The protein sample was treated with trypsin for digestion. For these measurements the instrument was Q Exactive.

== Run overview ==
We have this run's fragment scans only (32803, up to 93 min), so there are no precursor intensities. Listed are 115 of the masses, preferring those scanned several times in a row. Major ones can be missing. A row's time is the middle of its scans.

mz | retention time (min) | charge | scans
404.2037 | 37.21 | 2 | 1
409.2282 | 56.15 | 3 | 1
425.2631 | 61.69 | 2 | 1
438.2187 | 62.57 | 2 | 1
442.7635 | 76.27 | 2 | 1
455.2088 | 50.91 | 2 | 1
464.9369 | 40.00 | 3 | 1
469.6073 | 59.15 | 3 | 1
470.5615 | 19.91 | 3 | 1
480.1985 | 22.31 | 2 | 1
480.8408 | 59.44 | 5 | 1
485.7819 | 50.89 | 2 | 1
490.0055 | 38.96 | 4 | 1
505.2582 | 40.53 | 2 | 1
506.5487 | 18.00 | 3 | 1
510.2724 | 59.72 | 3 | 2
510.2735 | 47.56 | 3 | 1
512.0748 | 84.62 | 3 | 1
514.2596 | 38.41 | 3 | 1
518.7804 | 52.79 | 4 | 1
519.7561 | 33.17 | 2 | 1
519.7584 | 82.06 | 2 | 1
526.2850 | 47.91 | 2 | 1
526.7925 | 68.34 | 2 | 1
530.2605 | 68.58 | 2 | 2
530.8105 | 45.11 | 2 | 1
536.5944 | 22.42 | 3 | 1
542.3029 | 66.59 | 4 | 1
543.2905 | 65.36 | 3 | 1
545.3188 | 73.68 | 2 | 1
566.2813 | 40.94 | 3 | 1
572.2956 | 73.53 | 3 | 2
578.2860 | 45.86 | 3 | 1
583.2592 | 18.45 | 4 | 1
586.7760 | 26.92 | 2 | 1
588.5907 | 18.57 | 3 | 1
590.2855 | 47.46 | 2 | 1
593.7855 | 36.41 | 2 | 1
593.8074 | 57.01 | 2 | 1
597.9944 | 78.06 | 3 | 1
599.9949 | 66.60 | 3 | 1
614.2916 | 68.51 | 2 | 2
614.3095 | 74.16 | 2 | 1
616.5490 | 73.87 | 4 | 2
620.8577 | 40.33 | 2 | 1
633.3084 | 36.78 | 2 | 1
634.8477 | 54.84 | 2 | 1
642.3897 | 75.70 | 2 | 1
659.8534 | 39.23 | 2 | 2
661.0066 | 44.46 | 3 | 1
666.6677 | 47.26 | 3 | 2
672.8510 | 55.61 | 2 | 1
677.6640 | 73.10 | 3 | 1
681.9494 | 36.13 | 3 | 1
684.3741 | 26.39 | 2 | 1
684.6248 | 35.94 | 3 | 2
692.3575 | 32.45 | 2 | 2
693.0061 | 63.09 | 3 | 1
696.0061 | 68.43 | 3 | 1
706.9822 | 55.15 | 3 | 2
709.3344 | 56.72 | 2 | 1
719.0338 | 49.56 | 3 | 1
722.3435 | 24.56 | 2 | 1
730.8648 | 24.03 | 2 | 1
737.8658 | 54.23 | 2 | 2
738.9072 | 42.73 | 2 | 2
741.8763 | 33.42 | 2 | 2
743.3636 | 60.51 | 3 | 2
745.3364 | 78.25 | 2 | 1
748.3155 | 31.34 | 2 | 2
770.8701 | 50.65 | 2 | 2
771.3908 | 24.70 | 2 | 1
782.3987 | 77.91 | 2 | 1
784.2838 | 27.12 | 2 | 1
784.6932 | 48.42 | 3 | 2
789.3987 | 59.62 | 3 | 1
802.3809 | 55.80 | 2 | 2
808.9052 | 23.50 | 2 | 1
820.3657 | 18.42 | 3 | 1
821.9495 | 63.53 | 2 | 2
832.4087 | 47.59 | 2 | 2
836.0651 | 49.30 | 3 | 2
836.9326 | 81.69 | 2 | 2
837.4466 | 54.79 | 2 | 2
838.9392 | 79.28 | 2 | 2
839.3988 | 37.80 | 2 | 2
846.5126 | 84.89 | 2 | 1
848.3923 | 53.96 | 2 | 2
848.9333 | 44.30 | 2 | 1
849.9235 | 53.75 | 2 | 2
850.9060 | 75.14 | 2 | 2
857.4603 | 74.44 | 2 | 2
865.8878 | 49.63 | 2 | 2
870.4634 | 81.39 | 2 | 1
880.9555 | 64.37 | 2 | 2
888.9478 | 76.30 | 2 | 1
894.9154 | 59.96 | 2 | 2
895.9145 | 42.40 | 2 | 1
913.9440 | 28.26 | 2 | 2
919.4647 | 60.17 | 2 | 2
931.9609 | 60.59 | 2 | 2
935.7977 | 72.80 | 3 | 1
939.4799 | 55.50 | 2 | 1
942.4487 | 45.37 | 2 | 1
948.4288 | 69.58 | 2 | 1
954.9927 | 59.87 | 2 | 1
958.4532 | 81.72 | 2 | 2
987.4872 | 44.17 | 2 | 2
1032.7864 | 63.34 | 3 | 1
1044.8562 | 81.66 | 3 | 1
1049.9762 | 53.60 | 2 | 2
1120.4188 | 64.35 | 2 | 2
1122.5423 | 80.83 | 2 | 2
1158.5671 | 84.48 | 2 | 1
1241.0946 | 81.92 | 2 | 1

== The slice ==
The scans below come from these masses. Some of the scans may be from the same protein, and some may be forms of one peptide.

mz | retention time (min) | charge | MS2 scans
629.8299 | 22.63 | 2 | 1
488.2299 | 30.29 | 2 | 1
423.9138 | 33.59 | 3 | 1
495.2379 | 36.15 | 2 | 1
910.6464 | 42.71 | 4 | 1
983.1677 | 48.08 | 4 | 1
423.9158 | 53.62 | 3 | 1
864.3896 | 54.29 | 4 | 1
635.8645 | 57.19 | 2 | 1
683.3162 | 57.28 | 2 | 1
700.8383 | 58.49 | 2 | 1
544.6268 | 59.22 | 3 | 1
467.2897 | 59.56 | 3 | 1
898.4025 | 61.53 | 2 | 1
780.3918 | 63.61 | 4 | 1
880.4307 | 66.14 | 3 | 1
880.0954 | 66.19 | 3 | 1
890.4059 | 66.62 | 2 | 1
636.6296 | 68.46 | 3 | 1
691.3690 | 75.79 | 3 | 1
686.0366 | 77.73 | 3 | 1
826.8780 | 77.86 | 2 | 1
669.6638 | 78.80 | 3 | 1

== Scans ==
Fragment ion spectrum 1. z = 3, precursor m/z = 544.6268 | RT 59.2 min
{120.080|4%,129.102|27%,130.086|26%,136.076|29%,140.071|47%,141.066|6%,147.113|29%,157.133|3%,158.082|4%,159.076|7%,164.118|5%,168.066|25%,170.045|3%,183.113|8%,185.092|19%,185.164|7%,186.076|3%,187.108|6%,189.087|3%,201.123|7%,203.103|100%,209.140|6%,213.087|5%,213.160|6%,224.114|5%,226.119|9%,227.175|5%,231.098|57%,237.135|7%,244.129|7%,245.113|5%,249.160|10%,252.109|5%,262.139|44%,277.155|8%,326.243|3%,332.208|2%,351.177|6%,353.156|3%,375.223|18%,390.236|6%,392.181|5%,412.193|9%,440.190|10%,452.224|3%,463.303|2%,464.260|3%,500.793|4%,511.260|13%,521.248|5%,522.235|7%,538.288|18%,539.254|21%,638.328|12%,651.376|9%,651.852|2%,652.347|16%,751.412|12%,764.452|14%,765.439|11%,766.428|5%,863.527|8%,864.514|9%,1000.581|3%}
Ion assignments: 203.10 (a(2)), 231.10 (b(2)), 262.14 (y(2)), 136.08 (imm(Y)), 147.11 (y(1)), 129.10 (y(1)-H2O), 130.09 (y(1)-NH3), 538.29 (y(4)), 375.22 (y(3)), 764.45 (y(6)), 249.16 (int. IY-CO), 440.19 (int. STNH), 651.38 (y(5)), 863.53 (y(7)), 277.16 (int. IY), 244.13 (y(2)-H2O), 185.16 (int. VL-CO), 237.14 (int. HV), 213.16 (int. VL), 209.14 (int. HV-CO), 390.24 (int. LIY), 187.11 (int. VS), 351.18 (int. NHV), 227.18 (int. LI), 245.11 (y(2)-NH3), 392.18 (int. YLD), 213.09 (b(2)-H2O), 252.11 (int. NH), 224.11 (int. NH-CO), 500.79 (y(8)++), 452.22 (int. TNHV), 464.26 (int. NHVL), 1000.58 (y(8)), 189.09 (int. ST), 353.16 (int. TNH), 326.24 (int. VLI), 463.30 (int. HVLI), 651.85 (y(11)++)
Likeliest peptide: TEVSTNHVLIYLDK (confidence 99%)

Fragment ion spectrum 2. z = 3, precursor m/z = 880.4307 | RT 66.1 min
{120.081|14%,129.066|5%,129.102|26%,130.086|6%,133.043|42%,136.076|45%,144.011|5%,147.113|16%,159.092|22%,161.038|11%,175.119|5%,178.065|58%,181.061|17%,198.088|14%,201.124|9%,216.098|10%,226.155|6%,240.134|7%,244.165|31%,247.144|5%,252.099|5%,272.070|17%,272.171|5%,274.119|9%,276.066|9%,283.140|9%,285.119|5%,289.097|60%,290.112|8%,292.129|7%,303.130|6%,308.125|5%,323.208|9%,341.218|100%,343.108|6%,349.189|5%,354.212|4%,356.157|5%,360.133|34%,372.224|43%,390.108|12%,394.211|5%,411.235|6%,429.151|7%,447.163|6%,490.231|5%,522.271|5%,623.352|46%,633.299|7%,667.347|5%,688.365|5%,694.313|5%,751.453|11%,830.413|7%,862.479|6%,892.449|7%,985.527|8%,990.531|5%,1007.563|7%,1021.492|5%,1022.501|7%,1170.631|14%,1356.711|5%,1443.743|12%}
Ion assignments: 341.22 (y(3)), 289.10 (b(2)), 623.35 (y(6)), 136.08 (imm(Y)), 133.04 (a(1)), 360.13 (b(3)), 244.17 (y(2)), 129.10 (y(1)-H2O), 159.09 (imm(W)), 272.07 (b(2)-NH3), 147.11 (y(1)), 1170.63 (y(10)), 198.09 (int. SQ-H2O), 1443.74 (y(12)), 751.45 (y(7)), 216.10 (int. SQ), 283.14 (int. PGQ), 274.12 (int. SW), 201.12 (int. SI), 323.21 (y(3)-H2O), 290.11 (int. GSY-H2O), 429.15 (b(4)-H2O), 292.13 (int. YQ), 1007.56 (y(9)), 343.11 (b(3)-NH3), 411.24 (int. QKPG), 130.09 (y(1)-NH3), 226.16 (y(2)-H2O), 862.48 (y(8)-NH3), 447.16 (b(4)), 303.13 (int. SQS), 1356.71 (y(11)), 285.12 (int. SQS-H2O), 990.53 (y(9)-NH3), 308.13 (int. GSY), 354.21 (int. QKP)
Likeliest peptide: C[Carbamidomethyl]QASQSIGSYLSWYQQKPGQPPK isolated at M+1 (confidence 99%)

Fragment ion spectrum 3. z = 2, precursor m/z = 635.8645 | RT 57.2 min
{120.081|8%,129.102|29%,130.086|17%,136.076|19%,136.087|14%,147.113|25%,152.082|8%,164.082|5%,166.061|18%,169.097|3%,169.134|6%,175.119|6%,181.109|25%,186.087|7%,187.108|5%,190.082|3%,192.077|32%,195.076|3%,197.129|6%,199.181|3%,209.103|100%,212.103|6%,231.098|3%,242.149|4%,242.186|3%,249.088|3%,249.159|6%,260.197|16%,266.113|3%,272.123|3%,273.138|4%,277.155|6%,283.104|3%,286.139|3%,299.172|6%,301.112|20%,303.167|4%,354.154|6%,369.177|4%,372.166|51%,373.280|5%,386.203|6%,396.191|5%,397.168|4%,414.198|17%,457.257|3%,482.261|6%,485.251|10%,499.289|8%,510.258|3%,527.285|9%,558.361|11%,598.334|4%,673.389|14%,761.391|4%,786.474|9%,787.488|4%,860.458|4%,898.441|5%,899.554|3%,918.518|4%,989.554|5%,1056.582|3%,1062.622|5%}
Ion assignments: 209.10 (b(2)), 372.17 (b(3)), 129.10 (y(1)-H2O), 181.11 (a(2)), 147.11 (y(1)), 301.11 (int. N[Deamidated]GQ), 136.08 (imm(Y)), 130.09 (y(1)-NH3), 414.20 (int. LN[Deamidated]GQ), 260.20 (y(2)), 673.39 (y(6)), 558.36 (y(5)), 485.25 (b(4)), 786.47 (y(7)), 186.09 (int. GQ), 249.16 (int. YI-CO), 354.15 (b(3)-H2O), 277.16 (int. YI), 299.17 (int. GQI), 898.44 (b(8)), 1062.62 (y(9)), 373.28 (y(3)), 598.33 (b(5)), 242.15 (int. QI), 899.55 (y(8)), 286.14 (int. LN[Deamidated]G), 242.19 (y(2)-H2O), 457.26 (a(4))
Likeliest peptide: AHYILN[Deamidated]GQILK (confidence 99%)

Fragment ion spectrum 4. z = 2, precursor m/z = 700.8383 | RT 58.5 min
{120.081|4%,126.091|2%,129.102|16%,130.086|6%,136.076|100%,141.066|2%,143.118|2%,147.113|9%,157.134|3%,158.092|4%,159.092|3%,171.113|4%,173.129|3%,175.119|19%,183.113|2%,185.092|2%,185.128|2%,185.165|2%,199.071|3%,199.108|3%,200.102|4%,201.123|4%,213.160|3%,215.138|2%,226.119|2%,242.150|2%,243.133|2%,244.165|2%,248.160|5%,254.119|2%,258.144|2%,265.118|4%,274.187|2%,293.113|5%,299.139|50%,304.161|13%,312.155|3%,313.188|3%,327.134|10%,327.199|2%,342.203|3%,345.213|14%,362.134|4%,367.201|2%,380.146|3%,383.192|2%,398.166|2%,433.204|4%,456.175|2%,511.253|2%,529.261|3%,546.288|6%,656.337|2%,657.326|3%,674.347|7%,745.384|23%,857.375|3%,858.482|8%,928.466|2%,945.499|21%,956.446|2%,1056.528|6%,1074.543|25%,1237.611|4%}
Ion assignments: 136.08 (imm(Y)), 299.14 (a(2)), 1074.54 (y(9)), 745.38 (y(6)), 945.50 (y(8)), 175.12 (y(1)), 304.16 (y(2)), 327.13 (b(2)), 674.35 (y(5)), 546.29 (y(4)), 1056.53 (y(9)-H2O), 293.11 (int. YE), 1237.61 (y(10)), 201.12 (int. SL), 200.10 (int. AQ), 433.20 (y(3)), 362.13 (int. YES-H2O), 158.09 (y(1)-NH3), 265.12 (int. YE-CO), 657.33 (y(5)-NH3), 380.15 (int. YES), 173.13 (int. SL-CO), 157.13 (int. LA-CO), 313.19 (int. LAQ), 529.26 (y(4)-NH3), 185.13 (int. LA), 242.15 (int. QL), 215.14 (int. LE-CO), 456.18 (b(3)), 243.13 (int. LE), 183.11 (int. SL-H2O), 928.47 (y(8)-NH3), 656.34 (y(5)-H2O)
Likeliest peptide: YYESLAQLEER (confidence 99%)

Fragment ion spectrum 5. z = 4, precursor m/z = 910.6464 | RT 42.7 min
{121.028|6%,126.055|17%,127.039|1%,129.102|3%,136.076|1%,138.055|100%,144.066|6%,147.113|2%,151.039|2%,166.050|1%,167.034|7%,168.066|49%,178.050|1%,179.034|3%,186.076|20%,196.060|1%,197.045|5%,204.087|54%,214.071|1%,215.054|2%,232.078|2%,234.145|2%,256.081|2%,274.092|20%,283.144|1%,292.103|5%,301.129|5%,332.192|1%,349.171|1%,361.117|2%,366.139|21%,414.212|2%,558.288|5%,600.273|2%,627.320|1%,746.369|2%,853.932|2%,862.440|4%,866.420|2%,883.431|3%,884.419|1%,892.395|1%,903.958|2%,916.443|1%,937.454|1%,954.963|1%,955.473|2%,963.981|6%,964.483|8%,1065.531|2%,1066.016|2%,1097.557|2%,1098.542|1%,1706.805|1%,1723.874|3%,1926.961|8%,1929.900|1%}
Ion assignments: 138.06 (HexNAc fragment), 204.09 (HexNAc), 168.07 (HexNAc-2H2O), 366.14 (HexHexNAc), 274.09 (NeuAc-H2O), 186.08 (HexNAc-H2O), 964.48 (Y1++ 13C), 1926.96 (Y1), 963.98 (Y1++), 144.07 (HexNAc fragment), 301.13 (b(2)), 558.29 (y(5)), 292.10 (NeuAc), 862.44 (Y0++), 129.10 (y(1)-H2O), 1723.87 (Y0), 883.43 (y(8)), 414.21 (b(3)), 1097.56 (y(10)), 746.37 (y(7)), 147.11 (y(1)), 136.08 (imm(Y)), 627.32 (b(5)), 332.19 (y(3))
Likeliest peptide: YHLN[Glycan:HexNAc4Hex5NeuAc1]VTLHSTPEANK isolated at M+2 (confidence 90%)

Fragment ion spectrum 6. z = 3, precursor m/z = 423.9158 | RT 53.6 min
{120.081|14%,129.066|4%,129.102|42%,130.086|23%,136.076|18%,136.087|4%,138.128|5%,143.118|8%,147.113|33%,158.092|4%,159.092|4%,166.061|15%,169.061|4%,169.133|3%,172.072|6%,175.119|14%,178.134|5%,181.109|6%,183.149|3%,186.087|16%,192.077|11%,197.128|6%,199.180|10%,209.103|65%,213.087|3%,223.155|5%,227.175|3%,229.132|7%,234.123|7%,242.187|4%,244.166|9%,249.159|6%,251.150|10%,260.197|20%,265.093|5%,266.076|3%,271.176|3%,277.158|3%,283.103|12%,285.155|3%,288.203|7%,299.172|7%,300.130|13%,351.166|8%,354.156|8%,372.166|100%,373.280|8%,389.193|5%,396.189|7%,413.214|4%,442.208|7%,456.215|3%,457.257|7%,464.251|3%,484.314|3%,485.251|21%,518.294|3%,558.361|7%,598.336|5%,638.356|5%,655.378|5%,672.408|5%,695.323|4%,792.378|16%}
Compared with scan 3, the neutral mass is about 0.99 Da lighter. Recurring here: scan 3's b(2), b(3), b(4), b(5), y(1), y(2), y(3) and y(5). Shifted by that mass: scan 3's y(6) to 672.41.
Ion assignments: 372.17 (b(3)), 209.10 (b(2)), 129.10 (y(1)-H2O), 147.11 (y(1)), 130.09 (y(1)-NH3), 485.25 (b(4)), 260.20 (y(2)), 136.08 (imm(Y)), 186.09 (int. GQ), 300.13 (int. NGQ), 199.18 (int. IL-CO), 354.16 (b(3)-H2O), 373.28 (y(3)), 234.12 (b(4)-H2O++), 457.26 (a(4)), 558.36 (y(5)), 299.17 (int. GQI), 181.11 (a(2)), 172.07 (int. NG), 655.38 (y(6)-NH3), 598.34 (b(5)), 672.41 (y(6)), 158.09 (int. GQ-CO), 242.19 (y(2)-H2O), 413.21 (int. LNGQ), 484.31 (y(4)-NH3), 285.16 (int. LNG), 227.18 (int. IL)
Likeliest peptide: AHYILNGQILK (confidence 99%)

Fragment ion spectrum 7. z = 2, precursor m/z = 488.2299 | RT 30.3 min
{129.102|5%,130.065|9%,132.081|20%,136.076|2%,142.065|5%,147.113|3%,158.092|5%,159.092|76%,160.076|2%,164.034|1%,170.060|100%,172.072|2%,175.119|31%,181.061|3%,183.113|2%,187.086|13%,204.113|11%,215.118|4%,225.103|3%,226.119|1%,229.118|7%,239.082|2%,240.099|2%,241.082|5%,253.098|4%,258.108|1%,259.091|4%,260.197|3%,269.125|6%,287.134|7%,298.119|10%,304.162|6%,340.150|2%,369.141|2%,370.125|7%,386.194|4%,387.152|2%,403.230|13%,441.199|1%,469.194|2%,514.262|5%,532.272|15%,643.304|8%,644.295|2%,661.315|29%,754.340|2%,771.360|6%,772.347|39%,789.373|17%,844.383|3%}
Ion assignments: 159.09 (imm(W)), 772.35 (y(6)-NH3), 175.12 (y(1)), 661.32 (y(5)), 789.37 (y(6)), 532.27 (y(4)), 403.23 (y(3)), 298.12 (b(2)-NH3), 643.30 (y(5)-H2O), 287.13 (y(2)-NH3), 229.12 (int. EV), 304.16 (y(2)), 771.36 (y(6)-H2O), 514.26 (y(4)-H2O), 241.08 (int. EE-H2O), 158.09 (y(1)-NH3), 259.09 (int. EE), 644.30 (y(5)-NH3), 369.14 (int. QEE-H2O), 387.15 (int. QEE), 240.10 (int. QE-H2O), 258.11 (int. QE)
Likeliest peptide: WQEEVER (confidence 99%)

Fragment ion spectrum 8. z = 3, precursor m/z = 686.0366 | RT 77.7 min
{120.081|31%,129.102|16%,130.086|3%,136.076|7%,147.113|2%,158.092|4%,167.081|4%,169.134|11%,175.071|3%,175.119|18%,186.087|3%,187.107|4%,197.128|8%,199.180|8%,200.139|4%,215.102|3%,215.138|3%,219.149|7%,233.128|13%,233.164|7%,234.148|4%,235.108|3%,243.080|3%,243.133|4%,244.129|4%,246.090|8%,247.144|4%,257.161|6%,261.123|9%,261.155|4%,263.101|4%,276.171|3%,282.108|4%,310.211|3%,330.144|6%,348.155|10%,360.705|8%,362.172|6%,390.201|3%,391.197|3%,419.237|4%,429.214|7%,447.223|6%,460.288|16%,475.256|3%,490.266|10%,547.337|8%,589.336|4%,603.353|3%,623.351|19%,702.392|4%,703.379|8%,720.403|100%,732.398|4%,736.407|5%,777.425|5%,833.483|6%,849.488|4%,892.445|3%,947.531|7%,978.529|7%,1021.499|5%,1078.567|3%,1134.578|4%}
Ion assignments: 720.40 (y(6)), 120.08 (imm(F)), 623.35 (y(5)), 175.12 (y(1)), 460.29 (y(4)), 233.13 (int. PY-CO), 490.27 (b(4)), 348.16 (int. PYS), 261.12 (int. PY), 360.71 (y(6)++), 703.38 (y(6)-NH3), 246.09 (int. MN), 947.53 (y(8)), 219.15 (a(2)), 136.08 (imm(Y)), 978.53 (b(8)), 833.48 (y(7)), 447.22 (int. PYSV), 257.16 (y(2)-NH3), 330.14 (int. PYS-H2O), 362.17 (int. DVF), 736.41 (b(6)), 589.34 (b(5)), 158.09 (y(1)-NH3), 702.39 (y(6)-H2O), 243.13 (int. LE), 247.14 (b(2)), 187.11 (int. SV), 244.13 (int. KD), 849.49 (b(7)), 276.17 (int. FK), 1078.57 (y(9)), 215.14 (int. LE-CO), 475.26 (int. DVFL), 390.20 (int. FLE), 391.20 (int. FKD), 215.10 (int. DV)
Likeliest peptide: VFKDVFLEMNIPYSVVR (confidence 99%)

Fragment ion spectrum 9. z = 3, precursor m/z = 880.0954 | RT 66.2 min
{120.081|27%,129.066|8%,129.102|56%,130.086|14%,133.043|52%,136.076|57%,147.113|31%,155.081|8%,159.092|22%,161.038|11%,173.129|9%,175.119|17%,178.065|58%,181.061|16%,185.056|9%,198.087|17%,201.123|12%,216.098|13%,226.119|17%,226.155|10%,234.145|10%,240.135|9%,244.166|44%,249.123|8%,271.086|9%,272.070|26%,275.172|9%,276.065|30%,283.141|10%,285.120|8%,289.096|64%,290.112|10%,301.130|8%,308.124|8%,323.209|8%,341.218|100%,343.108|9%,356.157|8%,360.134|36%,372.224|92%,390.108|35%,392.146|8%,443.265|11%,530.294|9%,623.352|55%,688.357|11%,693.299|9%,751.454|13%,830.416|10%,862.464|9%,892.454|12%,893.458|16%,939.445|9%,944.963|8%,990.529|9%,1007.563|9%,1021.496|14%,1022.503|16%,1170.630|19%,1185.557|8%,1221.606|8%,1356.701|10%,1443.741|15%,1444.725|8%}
Ion assignments: 341.22 (y(3)), 289.10 (b(2)), 136.08 (imm(Y)), 129.10 (y(1)-H2O), 623.35 (y(6)), 133.04 (a(1)), 244.17 (y(2)), 360.13 (b(3)), 147.11 (y(1)), 272.07 (b(2)-NH3), 159.09 (imm(W)), 1170.63 (y(10)), 198.09 (int. SQ-H2O), 226.12 (int. QP), 1443.74 (y(12)), 130.09 (y(1)-NH3), 751.45 (y(7)), 216.10 (int. SQ), 201.12 (int. SI), 290.11 (int. GSY-H2O), 283.14 (int. PGQ), 1356.70 (y(11)), 226.16 (y(2)-H2O), 1007.56 (y(9)), 990.53 (y(9)-NH3), 271.09 (b(2)-H2O), 173.13 (int. SI-CO), 343.11 (b(3)-NH3), 155.08 (int. PG), 323.21 (y(3)-H2O), 308.12 (int. GSY)
Likeliest peptide: C[Carbamidomethyl]QASQSIGSYLSWYQQKPGQPPK (confidence 99%)
Probable second peptide in the scan: C[Carbamidomethyl]DNFSIEGFGTSAPGAK (2+, m/z 879.39): 275.17 (y(3)), 276.07 (b(2)), 372.22 (y(4)), 390.11 (b(3)), 443.27 (y(5)), 530.29 (y(6)), 892.45 (y(10)), 1021.50 (y(11)), 1221.61 (y(13))

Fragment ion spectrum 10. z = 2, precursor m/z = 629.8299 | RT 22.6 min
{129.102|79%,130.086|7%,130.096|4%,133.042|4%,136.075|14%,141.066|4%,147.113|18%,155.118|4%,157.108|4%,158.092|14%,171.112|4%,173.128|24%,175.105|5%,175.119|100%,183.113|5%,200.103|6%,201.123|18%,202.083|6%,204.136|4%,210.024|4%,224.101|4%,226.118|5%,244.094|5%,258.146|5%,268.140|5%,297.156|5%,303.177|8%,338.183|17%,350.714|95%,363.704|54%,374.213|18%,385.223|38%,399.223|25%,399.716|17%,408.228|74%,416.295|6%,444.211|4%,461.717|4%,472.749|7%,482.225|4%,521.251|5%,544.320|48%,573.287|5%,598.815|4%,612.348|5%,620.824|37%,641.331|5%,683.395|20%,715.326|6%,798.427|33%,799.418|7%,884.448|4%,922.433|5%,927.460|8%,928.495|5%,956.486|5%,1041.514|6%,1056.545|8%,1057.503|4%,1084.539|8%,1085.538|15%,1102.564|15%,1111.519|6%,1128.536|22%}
Ion assignments: 175.12 (y(1)), 350.71 (y(6)++), 408.23 (y(7)++), 544.32 (y(5)), 620.82 (precursor-H2O++), 798.43 (y(7)-NH3), 173.13 (a(2)), 1128.54 (y(10)-NH3), 683.40 (y(6)-NH3), 374.21 (y(3)), 201.12 (b(2)), 399.72 (y(7)-NH3++), 158.09 (y(1)-NH3), 303.18 (y(2)), 927.46 (y(8)-NH3), 1084.54 (b(10)), 1056.55 (a(10)), 472.75 (y(8)++), 200.10 (int. AQ), 1041.51 (y(9)-NH3), 202.08 (int. SN), 183.11 (b(2)-H2O), 244.09 (int. NE), 956.49 (b(9)), 573.29 (y(10)++), 297.16 (b(3)-H2O), 157.11 (y(1)-H2O), 171.11 (int. GI), 444.21 (b(4))
Likeliest peptide: LSNEN[Deamidated]RGIAQR (confidence 99%)

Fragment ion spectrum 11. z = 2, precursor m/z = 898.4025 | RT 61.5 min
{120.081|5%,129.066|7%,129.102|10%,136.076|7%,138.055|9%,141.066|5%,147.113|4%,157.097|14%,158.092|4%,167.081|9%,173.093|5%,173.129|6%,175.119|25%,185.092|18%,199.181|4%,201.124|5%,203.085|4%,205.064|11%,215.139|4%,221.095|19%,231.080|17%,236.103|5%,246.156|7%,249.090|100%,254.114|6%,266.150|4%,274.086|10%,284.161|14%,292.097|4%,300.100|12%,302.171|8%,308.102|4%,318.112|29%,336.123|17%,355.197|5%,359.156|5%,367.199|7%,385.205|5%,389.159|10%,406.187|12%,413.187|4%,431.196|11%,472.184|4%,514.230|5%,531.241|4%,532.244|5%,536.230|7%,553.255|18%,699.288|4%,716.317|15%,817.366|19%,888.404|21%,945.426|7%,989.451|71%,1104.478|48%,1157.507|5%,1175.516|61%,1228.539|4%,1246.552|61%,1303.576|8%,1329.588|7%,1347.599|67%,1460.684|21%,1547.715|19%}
Ion assignments: 249.09 (b(2)), 989.45 (y(8)), 1347.60 (y(12)), 1175.52 (y(10)), 1246.55 (y(11)), 1104.48 (y(9)), 318.11 (b(3)-H2O), 175.12 (y(1)), 1460.68 (y(13)), 888.40 (y(7)), 817.37 (y(6)), 221.10 (a(2)), 1547.72 (y(14)), 553.26 (y(4)), 185.09 (b(2)-CH4SO), 336.12 (b(3)), 231.08 (b(2)-H2O), 716.32 (y(5)), 284.16 (int. TSL-H2O), 406.19 (y(3)), 431.20 (b(4)-H2O), 389.16 (y(3)-NH3), 302.17 (int. TSL), 246.16 (y(2)), 1329.59 (y(12)-H2O), 136.08 (imm(Y)), 536.23 (y(4)-NH3), 173.13 (int. SL-CO), 385.21 (b(4)-CH4SO), 120.08 (imm(F)), 201.12 (int. SL), 1157.51 (y(10)-H2O), 173.09 (int. TA), 359.16 (int. TAAD), 532.24 (b(5)-H2O), 699.29 (y(5)-NH3), 158.09 (y(1)-NH3), 1228.54 (y(11)-H2O), 215.14 (int. LT)
Likeliest peptide: M[Oxidation]TSLTAADTATYFC[Carbamidomethyl]AR (confidence 99%)

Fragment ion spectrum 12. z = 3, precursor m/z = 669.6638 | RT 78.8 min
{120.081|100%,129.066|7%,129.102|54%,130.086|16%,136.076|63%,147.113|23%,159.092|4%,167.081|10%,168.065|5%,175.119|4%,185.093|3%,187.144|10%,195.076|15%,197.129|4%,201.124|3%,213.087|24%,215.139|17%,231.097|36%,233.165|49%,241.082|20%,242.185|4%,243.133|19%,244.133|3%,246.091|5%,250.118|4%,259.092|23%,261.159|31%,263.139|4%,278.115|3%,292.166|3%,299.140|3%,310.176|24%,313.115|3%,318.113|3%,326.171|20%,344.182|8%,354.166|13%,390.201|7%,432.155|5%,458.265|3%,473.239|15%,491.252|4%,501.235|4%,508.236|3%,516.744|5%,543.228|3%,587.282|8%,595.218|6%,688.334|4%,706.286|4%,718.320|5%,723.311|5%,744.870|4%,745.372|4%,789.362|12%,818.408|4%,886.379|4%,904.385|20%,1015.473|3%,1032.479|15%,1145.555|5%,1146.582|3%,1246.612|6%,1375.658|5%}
Ion assignments: 120.08 (imm(F)), 136.08 (imm(Y)), 129.10 (y(1)-H2O), 233.17 (int. IF-CO), 231.10 (a(2)), 261.16 (int. IF), 310.18 (y(2)), 147.11 (y(1)), 259.09 (b(2)), 241.08 (b(2)-H2O), 904.39 (y(7)), 243.13 (int. EI), 215.14 (int. TL), 130.09 (y(1)-NH3), 1032.48 (y(8)), 473.24 (y(3)), 354.17 (b(3)-H2O), 789.36 (y(6)), 187.14 (int. TL-CO), 587.28 (y(4)), 344.18 (a(3)), 390.20 (int. EIF), 1246.61 (y(10)), 1145.56 (y(9)), 718.32 (y(5)), 432.16 (int. DAMN), 516.74 (y(8)++), 246.09 (int. MN), 1375.66 (y(11)), 818.41 (y(13)++), 745.37 (y(12)++ 13C), 491.25 (int. FLET), 886.38 (y(7)-H2O), 250.12 (int. NY-CO), 688.33 (y(11)++), 501.24 (b(4)-H2O), 197.13 (int. TL-H2O), 242.19 (int. LK), 744.87 (y(12)++), 292.17 (y(2)-H2O), 318.11 (int. DAM), 508.24 (y(8)-NH3++), 278.12 (int. NY)
Likeliest peptide: EEIFLETLKDAMNYYK (confidence 99%)

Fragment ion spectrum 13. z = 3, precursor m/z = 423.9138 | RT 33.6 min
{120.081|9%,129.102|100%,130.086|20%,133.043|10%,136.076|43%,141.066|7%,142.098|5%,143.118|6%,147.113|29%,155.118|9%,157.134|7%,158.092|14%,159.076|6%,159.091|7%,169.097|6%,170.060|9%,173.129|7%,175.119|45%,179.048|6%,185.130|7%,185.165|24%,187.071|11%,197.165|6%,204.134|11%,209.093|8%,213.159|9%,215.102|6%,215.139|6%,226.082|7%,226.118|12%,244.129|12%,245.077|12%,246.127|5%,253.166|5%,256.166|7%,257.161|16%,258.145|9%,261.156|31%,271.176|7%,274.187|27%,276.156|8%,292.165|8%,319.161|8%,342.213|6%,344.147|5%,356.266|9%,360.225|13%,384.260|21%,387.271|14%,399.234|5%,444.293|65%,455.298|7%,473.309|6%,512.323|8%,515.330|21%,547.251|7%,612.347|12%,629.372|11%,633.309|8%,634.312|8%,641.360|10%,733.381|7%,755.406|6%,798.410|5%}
Ion assignments: 444.29 (y(4)), 175.12 (y(1)), 274.19 (y(2)), 384.26 (b(4)), 515.33 (y(5)), 257.16 (y(2)-NH3), 387.27 (y(3)), 158.09 (y(1)-NH3), 612.35 (y(6)-NH3), 629.37 (y(6)), 641.36 (b(7)), 356.27 (a(4)), 512.32 (b(6)), 271.18 (b(3)), 455.30 (b(5)), 256.17 (int. AAI), 755.41 (b(8)), 253.17 (b(3)-H2O), 798.41 (y(8)-NH3)
Likeliest peptide: KAAIAGENAGLVR (confidence 99%)

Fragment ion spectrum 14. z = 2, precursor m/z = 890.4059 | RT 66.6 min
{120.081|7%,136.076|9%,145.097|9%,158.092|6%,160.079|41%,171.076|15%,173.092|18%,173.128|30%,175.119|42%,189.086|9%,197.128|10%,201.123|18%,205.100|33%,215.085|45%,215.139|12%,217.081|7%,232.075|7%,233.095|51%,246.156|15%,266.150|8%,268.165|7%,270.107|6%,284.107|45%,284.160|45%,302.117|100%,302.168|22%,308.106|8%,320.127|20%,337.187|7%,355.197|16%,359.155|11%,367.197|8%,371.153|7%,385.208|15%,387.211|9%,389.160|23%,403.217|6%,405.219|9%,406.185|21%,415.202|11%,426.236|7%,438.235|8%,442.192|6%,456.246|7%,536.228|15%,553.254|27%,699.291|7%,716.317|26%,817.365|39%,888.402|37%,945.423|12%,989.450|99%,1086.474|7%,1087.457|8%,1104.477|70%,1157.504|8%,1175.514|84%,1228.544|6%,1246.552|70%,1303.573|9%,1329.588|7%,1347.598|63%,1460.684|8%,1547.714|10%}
Relative to scan 11, this peptide measures about 15.99 Da lighter. Recurring here: scan 11's y(7), y(8), y(9), y(10), y(11), y(12), y(13) and y(14). Moved by the same mass: scan 11's b(2) to 233.10, b(3) to 320.13.
Ion assignments: 302.12 (b(3)-H2O), 989.45 (y(8)), 1175.51 (y(10)), 1246.55 (y(11)), 1104.48 (y(9)), 1347.60 (y(12)), 233.10 (b(2)), 284.16 (int. TSL-H2O), 215.09 (b(2)-H2O), 175.12 (y(1)), 817.37 (y(6)), 888.40 (y(7)), 205.10 (a(2)), 173.13 (int. SL-CO), 553.25 (y(4)), 716.32 (y(5)), 389.16 (y(3)-NH3), 302.17 (int. TSL), 406.19 (y(3)), 320.13 (b(3)), 173.09 (int. TA), 201.12 (int. SL), 536.23 (y(4)-NH3), 246.16 (y(2)), 171.08 (int. TS-H2O), 215.14 (int. LT), 415.20 (b(4)-H2O), 359.16 (int. TAAD), 197.13 (int. LT-H2O), 1547.71 (y(14)), 189.09 (int. TS), 145.10 (int. TA-CO), 136.08 (imm(Y)), 308.11 (int. FC[Carbamidomethyl]), 1157.50 (y(10)-H2O), 1087.46 (y(9)-NH3), 1460.68 (y(13)), 120.08 (imm(F)), 1329.59 (y(12)-H2O), 699.29 (y(5)-NH3), 232.08 (int. C[Carbamidomethyl]A), 1086.47 (y(9)-H2O), 217.08 (int. DT), 1228.54 (y(11)-H2O), 403.22 (int. TSLT), 158.09 (y(1)-NH3)
Likeliest peptide: MTSLTAADTATYFC[Carbamidomethyl]AR (confidence 99%)

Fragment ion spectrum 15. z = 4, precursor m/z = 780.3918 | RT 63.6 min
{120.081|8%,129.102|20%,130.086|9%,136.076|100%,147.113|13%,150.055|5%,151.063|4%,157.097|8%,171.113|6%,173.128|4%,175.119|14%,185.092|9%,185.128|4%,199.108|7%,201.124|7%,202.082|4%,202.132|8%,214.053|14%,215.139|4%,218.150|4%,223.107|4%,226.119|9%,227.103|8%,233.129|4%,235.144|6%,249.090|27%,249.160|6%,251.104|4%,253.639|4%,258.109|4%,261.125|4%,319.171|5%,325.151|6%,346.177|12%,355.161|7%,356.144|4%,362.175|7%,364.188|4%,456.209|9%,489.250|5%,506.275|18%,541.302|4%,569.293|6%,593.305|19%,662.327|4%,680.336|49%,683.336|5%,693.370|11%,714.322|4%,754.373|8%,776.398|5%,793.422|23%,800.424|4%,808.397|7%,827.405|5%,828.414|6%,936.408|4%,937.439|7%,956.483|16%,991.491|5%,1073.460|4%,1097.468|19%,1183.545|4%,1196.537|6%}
Ion assignments: 136.08 (imm(Y)), 680.34 (y(6)), 249.09 (b(2)), 793.42 (y(7)), 593.31 (y(5)), 506.28 (y(4)), 956.48 (y(8)), 175.12 (y(1)), 346.18 (int. YLS-H2O), 185.09 (b(2)-CH4SO), 227.10 (int. EP), 199.11 (int. EP-CO), 362.18 (b(3)), 201.12 (int. LS), 489.25 (y(4)-NH3), 776.40 (y(7)-NH3), 251.10 (int. SY), 662.33 (y(6)-H2O), 223.11 (int. SY-CO), 173.13 (int. LS-CO), 261.13 (int. M[Oxidation]L), 364.19 (int. YLS), 253.64 (y(4)++), 215.14 (int. LT)
Likeliest peptide: TM[Oxidation]LTGSSGEPLKHITSPSASYYLSSPYAR isolated at M+1 (confidence 90%)

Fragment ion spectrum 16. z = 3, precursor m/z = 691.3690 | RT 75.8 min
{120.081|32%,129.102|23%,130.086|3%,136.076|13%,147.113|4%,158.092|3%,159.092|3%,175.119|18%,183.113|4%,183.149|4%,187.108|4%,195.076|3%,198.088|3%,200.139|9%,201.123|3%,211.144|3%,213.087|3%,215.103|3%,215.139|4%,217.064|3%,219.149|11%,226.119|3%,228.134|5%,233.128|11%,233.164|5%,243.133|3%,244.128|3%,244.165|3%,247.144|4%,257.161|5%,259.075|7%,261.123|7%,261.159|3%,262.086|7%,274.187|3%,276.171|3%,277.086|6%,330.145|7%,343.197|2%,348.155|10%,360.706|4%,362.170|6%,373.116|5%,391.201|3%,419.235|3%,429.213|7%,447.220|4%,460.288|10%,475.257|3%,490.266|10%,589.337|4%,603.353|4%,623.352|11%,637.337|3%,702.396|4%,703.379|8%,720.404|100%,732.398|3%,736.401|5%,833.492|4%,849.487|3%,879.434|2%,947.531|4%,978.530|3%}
Against scan 8, the neutral mass is about 16.00 Da heavier. The peaks in common include scan 8's b(8), y(1), y(4), y(5), y(6), y(6)++, y(7) and y(8).
Ion assignments: 720.40 (y(6)), 120.08 (imm(F)), 175.12 (y(1)), 136.08 (imm(Y)), 219.15 (a(2)), 623.35 (y(5)), 233.13 (int. PY-CO), 460.29 (y(4)), 348.16 (int. PYS), 490.27 (b(4)), 200.14 (int. NI-CO), 703.38 (y(6)-NH3), 262.09 (int. M[Oxidation]N), 259.08 (int. EM[Oxidation]-H2O), 330.15 (int. PYS-H2O), 261.12 (int. PY), 362.17 (int. DVF), 277.09 (int. EM[Oxidation]), 257.16 (y(2)-NH3), 736.40 (b(6)), 228.13 (int. NI), 233.16 (int. FL-CO), 183.15 (int. IP-CO), 247.14 (b(2)), 947.53 (y(8)), 215.14 (int. LE-CO), 187.11 (int. SV), 589.34 (b(5)), 360.71 (y(6)++), 833.49 (y(7)), 702.40 (y(6)-H2O), 978.53 (b(8)), 158.09 (y(1)-NH3), 211.14 (int. IP), 276.17 (int. FK), 849.49 (b(7)), 244.13 (int. KD), 274.19 (y(2)), 391.20 (int. FKD), 261.16 (int. FL), 243.13 (int. LE), 475.26 (int. DVFL), 215.10 (int. DV), 343.20 (int. KDV)
Likeliest peptide: VFKDVFLEM[Oxidation]NIPYSVVR (confidence 99%)

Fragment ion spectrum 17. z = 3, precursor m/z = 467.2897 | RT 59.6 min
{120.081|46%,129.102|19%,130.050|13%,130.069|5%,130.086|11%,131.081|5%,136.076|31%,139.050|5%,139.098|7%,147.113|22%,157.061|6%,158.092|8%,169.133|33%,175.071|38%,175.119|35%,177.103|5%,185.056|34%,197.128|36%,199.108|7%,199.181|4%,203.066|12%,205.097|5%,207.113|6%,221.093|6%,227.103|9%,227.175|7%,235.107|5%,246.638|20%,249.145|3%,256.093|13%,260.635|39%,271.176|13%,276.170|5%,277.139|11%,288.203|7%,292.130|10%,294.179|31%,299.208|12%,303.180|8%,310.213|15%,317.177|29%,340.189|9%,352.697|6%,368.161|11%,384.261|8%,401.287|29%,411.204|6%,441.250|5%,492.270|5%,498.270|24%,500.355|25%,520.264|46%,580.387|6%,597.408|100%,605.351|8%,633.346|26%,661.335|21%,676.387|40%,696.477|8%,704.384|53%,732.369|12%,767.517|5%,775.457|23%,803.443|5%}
Ion assignments: 597.41 (y(5)), 704.38 (b(6)), 520.26 (b(4)), 676.39 (a(6)), 260.64 (b(4)++), 197.13 (int. VP), 175.12 (y(1)), 169.13 (int. VP-CO), 401.29 (y(3)), 317.18 (b(5)++), 633.35 (b(5)), 500.36 (y(4)), 310.21 (int. PVI), 271.18 (y(2)-NH3), 299.21 (y(5)++), 277.14 (b(2)-NH3), 340.19 (int. PEL), 227.10 (int. PE), 605.35 (a(5)), 696.48 (y(6)), 158.09 (y(1)-NH3), 384.26 (y(7)++), 288.20 (y(2)), 227.18 (int. IL), 199.11 (int. PE-CO), 352.70 (b(6)++), 580.39 (y(5)-NH3), 492.27 (a(4)), 767.52 (y(7)), 199.18 (int. IL-CO)
Likeliest peptide: RHPELAVPVILR (confidence 99%)
Probable second peptide in the scan: DSAYGFFK (2+, m/z 467.72): 147.11 (y(1)), 203.07 (b(2)), 294.18 (y(2)), 441.25 (y(3)), 498.27 (y(4)), 661.34 (y(5)), 732.37 (y(6))

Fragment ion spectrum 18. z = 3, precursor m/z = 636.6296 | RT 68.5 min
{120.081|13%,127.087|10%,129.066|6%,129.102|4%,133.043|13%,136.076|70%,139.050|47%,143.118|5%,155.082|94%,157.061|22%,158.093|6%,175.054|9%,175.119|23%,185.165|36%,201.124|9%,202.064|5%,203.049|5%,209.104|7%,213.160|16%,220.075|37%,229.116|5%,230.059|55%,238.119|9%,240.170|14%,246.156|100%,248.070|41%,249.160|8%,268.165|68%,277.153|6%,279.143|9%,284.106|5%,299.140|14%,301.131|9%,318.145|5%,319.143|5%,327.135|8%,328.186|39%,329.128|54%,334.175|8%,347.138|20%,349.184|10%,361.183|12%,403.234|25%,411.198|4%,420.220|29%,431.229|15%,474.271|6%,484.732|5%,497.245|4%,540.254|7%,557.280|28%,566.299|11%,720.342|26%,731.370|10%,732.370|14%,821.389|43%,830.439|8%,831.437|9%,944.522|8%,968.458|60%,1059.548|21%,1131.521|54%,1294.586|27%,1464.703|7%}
Ion assignments: 155.08 (int. PG), 136.08 (imm(Y)), 268.17 (int. PGL), 968.46 (y(8)), 230.06 (b(2)-H2O), 1131.52 (y(9)), 329.13 (b(3)-H2O), 821.39 (y(7)), 248.07 (b(2)), 220.08 (a(2)), 420.22 (y(4)), 557.28 (y(5)), 1294.59 (y(10)), 720.34 (y(6)), 175.12 (y(1)), 347.14 (b(3)), 431.23 (int. PGLY), 299.14 (int. YY-CO), 133.04 (a(1)), 120.08 (imm(F)), 127.09 (int. PG-CO), 349.18 (y(3)), 301.13 (int. YH), 279.14 (y(5)++), 249.16 (int. LY-CO), 334.18 (int. GLY), 327.14 (int. YY), 209.10 (int. HA), 540.25 (y(5)-NH3), 158.09 (y(1)-NH3), 277.15 (int. LY), 319.14 (a(3)), 484.73 (y(8)++), 411.20 (y(7)++)
Likeliest peptide: C[Carbamidomethyl]SVPGLYYFTYHASSR (confidence 99%)

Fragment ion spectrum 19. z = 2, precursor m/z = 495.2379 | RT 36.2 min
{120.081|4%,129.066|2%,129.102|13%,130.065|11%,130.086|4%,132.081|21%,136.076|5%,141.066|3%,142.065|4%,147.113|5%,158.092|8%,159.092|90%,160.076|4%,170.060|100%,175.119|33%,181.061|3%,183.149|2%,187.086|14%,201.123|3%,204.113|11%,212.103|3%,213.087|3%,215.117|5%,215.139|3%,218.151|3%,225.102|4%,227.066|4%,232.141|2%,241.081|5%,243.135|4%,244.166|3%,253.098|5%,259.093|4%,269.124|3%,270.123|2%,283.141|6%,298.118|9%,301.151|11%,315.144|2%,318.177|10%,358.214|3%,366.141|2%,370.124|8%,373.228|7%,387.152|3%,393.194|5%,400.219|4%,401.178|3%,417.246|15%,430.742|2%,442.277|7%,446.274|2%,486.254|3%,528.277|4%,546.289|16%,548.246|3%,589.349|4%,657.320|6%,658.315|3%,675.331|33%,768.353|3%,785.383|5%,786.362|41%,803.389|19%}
Relative to scan 7, the neutral mass is about 14.02 Da heavier. Shared peaks include that scan's y(1). Moved by the same mass: that scan's y(2) to 318.18, y(3) to 417.25, y(4) to 546.29, y(5) to 675.33, y(6) to 803.39.
Ion assignments: 159.09 (imm(W)), 786.36 (y(6)-NH3), 175.12 (y(1)), 675.33 (y(5)), 803.39 (y(6)), 546.29 (y(4)), 417.25 (y(3)), 301.15 (y(2)-NH3), 318.18 (y(2)), 298.12 (b(2)-NH3), 158.09 (y(1)-NH3), 657.32 (y(5)-H2O), 241.08 (int. EE-H2O), 785.38 (y(6)-H2O), 393.19 (y(6)-H2O++), 259.09 (int. EE), 243.14 (int. VE[Methyl]), 400.22 (y(3)-NH3), 528.28 (y(4)-H2O), 387.15 (int. QEE), 215.14 (int. VE[Methyl]-CO), 315.14 (b(2))
Likeliest peptide: WQEEVE[Methyl]R (confidence 90%)

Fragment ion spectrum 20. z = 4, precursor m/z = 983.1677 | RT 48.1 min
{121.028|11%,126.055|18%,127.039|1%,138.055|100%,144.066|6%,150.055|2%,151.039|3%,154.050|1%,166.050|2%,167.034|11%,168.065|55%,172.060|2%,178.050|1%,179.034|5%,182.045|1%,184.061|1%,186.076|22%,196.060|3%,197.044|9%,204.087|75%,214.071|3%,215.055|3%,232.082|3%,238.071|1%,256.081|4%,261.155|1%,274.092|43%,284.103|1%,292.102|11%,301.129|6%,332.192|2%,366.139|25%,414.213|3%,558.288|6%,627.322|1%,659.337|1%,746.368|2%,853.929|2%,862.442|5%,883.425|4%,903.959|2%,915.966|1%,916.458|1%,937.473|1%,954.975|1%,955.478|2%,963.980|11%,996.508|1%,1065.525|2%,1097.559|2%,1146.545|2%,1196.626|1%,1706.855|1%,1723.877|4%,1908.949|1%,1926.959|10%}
Ion assignments: 138.06 (HexNAc fragment), 204.09 (HexNAc), 168.07 (HexNAc-2H2O), 274.09 (NeuAc-H2O), 366.14 (HexHexNAc), 186.08 (HexNAc-H2O), 292.10 (NeuAc), 963.98 (Y1++), 1926.96 (Y1), 144.07 (HexNAc fragment), 558.29 (y(5)), 301.13 (b(2)), 862.44 (Y0++), 883.43 (y(8)), 1723.88 (Y0), 414.21 (b(3)), 1065.53 (Y2++), 1097.56 (y(10)), 746.37 (y(7)), 1146.55 (Y3++), 332.19 (y(3)), 627.32 (b(5)), 659.34 (y(6)), 261.16 (y(2)), 996.51 (y(9)), 1196.63 (y(11))
Likeliest peptide: YHLN[Glycan:HexNAc4Hex5NeuAc2]VTLHSTPEANK isolated at M+1 (confidence 90%)

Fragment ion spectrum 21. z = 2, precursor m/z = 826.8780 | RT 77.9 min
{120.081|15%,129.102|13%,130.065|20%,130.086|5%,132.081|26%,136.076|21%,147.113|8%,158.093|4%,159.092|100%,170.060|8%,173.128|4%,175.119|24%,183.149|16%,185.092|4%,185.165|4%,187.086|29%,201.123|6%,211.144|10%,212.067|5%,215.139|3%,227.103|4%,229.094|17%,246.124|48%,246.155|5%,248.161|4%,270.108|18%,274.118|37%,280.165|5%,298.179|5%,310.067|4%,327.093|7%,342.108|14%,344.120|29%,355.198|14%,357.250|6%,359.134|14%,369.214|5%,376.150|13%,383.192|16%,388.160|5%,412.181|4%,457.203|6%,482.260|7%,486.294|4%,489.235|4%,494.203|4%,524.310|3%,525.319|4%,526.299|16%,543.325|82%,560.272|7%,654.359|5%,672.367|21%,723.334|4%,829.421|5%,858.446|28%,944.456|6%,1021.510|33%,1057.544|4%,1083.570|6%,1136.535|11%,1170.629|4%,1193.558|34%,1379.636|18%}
Ion assignments: 159.09 (imm(W)), 543.33 (y(5)), 246.12 (a(2)), 274.12 (b(2)), 1193.56 (y(10)), 1021.51 (y(8)), 858.45 (y(7)), 175.12 (y(1)), 672.37 (y(6)), 136.08 (imm(Y)), 1379.64 (y(11)), 526.30 (y(5)-NH3), 359.13 (int. WGD), 1136.54 (y(9)), 201.12 (int. SL), 246.16 (y(2)), 298.18 (int. PSL), 369.21 (int. PSLA), 654.36 (y(6)-H2O), 280.17 (int. PSL-H2O), 158.09 (y(1)-NH3), 185.09 (int. PS), 525.32 (y(5)-H2O), 173.13 (int. SL-CO), 227.10 (int. EP)
Likeliest peptide: SWWGDYWEPSLAR (confidence 99%)

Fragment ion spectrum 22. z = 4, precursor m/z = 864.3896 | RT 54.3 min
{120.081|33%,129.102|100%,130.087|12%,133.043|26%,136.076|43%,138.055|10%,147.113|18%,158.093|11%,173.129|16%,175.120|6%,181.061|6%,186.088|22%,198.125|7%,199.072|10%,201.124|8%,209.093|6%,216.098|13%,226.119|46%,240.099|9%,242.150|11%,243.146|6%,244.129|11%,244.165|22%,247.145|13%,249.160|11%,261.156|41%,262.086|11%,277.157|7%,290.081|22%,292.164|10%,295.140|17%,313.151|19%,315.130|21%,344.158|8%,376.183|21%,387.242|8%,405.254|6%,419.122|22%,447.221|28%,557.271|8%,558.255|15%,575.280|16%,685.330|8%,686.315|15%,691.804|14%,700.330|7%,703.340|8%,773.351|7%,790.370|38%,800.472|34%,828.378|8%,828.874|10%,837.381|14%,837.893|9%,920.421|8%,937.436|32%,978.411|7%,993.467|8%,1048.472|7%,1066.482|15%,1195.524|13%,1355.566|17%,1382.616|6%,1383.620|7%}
Ion assignments: 129.10 (y(1)-H2O), 226.12 (int. PQ), 136.08 (imm(Y)), 261.16 (y(2)), 790.37 (y(7)), 120.08 (imm(F)), 937.44 (y(8)), 447.22 (y(4)), 133.04 (imm(C(cam))), 419.12 (int. C[Carbamidomethyl]EE), 290.08 (int. C[Carbamidomethyl]E), 315.13 (int. QAD), 376.18 (y(3)), 313.15 (int. PQS), 147.11 (y(1)), 1355.57 (y(11)), 295.14 (int. PQS-H2O), 575.28 (y(5)), 173.13 (int. SI-CO), 1066.48 (y(9)), 558.26 (y(5)-NH3), 686.32 (y(6)-NH3), 691.80 (b(11)++), 837.38 (b(13)++), 1195.52 (y(10)), 216.10 (int. QS), 130.09 (y(1)-NH3), 242.15 (int. LQ), 249.16 (int. YL-CO), 244.13 (y(2)-NH3), 262.09 (int. C[Carbamidomethyl]E-CO), 292.16 (b(2)), 828.87 (b(13)-NH3++), 344.16 (int. SQQ), 201.12 (int. SI), 703.34 (y(6)), 387.24 (b(3)-H2O), 993.47 (b(16)++), 920.42 (y(8)-NH3), 828.38 (y(20)+++), 685.33 (y(6)-H2O), 557.27 (y(5)-H2O), 700.33 (b(17)+++), 773.35 (y(7)-NH3), 277.16 (int. YL), 1048.47 (y(9)-H2O), 198.13 (int. PQ-CO), 1383.62 (b(11) 13C), 1382.62 (b(11)), 243.15 (y(2)-H2O), 405.25 (b(3))
Likeliest peptide: KYLQYGSMC[Carbamidomethyl]HNKYPQSIC[Carbamidomethyl]EEFSQQADNK isolated at M+1 (confidence 99%)

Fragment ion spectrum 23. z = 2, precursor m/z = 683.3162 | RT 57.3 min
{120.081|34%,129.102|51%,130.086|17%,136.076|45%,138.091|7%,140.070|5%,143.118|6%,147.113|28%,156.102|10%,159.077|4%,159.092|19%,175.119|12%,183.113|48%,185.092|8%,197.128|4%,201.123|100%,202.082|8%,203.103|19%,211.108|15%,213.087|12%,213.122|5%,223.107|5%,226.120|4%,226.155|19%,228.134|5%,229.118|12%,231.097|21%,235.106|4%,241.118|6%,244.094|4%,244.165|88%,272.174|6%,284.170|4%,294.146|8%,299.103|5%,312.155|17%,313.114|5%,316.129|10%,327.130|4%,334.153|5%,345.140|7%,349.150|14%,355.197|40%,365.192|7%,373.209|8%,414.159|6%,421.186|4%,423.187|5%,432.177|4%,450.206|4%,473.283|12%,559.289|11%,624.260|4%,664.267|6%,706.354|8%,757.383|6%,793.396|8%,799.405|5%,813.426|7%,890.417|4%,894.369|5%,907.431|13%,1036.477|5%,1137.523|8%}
Ion assignments: 201.12 (a(2)), 244.17 (y(2)), 129.10 (y(1)-H2O), 355.20 (y(3)-H2O), 120.08 (imm(F)), 147.11 (y(1)), 231.10 (int. TE), 203.10 (int. TE-CO), 159.09 (imm(W)), 226.16 (y(2)-H2O), 312.16 (b(3)-H2O), 130.09 (y(1)-NH3), 211.11 (b(2)-H2O), 349.15 (int. NSF), 907.43 (y(7)), 229.12 (b(2)), 213.09 (int. TE-H2O), 559.29 (y(4)), 316.13 (int. WE), 706.35 (y(5)), 1137.52 (y(9)), 793.40 (y(6)), 202.08 (int. NS), 373.21 (y(3)), 345.14 (int. TEN), 334.15 (int. FW), 1036.48 (y(8)), 235.11 (int. SF), 327.13 (int. TEN-H2O), 244.09 (int. EN), 421.19 (int. SFW)
Likeliest peptide: EVTENSFWEPK (confidence 90%)

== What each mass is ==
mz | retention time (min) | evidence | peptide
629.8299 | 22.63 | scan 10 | LSNEN[Deamidated]RGIAQR
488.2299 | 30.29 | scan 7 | WQEEVER
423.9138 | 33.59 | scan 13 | KAAIAGENAGLVR
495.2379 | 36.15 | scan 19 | WQEEVE[Methyl]R
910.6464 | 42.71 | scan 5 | YHLN[Glycan:HexNAc4Hex5NeuAc1]VTLHSTPEANK isolated at M+2
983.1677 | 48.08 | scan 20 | YHLN[Glycan:HexNAc4Hex5NeuAc2]VTLHSTPEANK isolated at M+1
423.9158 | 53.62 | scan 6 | AHYILNGQILK
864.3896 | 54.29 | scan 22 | KYLQYGSMC[Carbamidomethyl]HNKYPQSIC[Carbamidomethyl]EEFSQQADNK isolated at M+1
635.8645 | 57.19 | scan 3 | AHYILN[Deamidated]GQILK
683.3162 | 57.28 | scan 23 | EVTENSFWEPK
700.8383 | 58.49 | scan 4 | YYESLAQLEER
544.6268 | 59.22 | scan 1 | TEVSTNHVLIYLDK
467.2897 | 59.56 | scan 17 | RHPELAVPVILR
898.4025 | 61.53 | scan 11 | M[Oxidation]TSLTAADTATYFC[Carbamidomethyl]AR
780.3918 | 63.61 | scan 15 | TM[Oxidation]LTGSSGEPLKHITSPSASYYLSSPYAR isolated at M+1
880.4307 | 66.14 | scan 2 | C[Carbamidomethyl]QASQSIGSYLSWYQQKPGQPPK isolated at M+1
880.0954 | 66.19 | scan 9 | C[Carbamidomethyl]QASQSIGSYLSWYQQKPGQPPK
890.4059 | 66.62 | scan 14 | MTSLTAADTATYFC[Carbamidomethyl]AR
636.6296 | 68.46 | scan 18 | C[Carbamidomethyl]SVPGLYYFTYHASSR
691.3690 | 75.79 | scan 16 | VFKDVFLEM[Oxidation]NIPYSVVR
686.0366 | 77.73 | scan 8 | VFKDVFLEMNIPYSVVR
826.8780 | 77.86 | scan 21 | SWWGDYWEPSLAR
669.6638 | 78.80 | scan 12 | EEIFLETLKDAMNYYK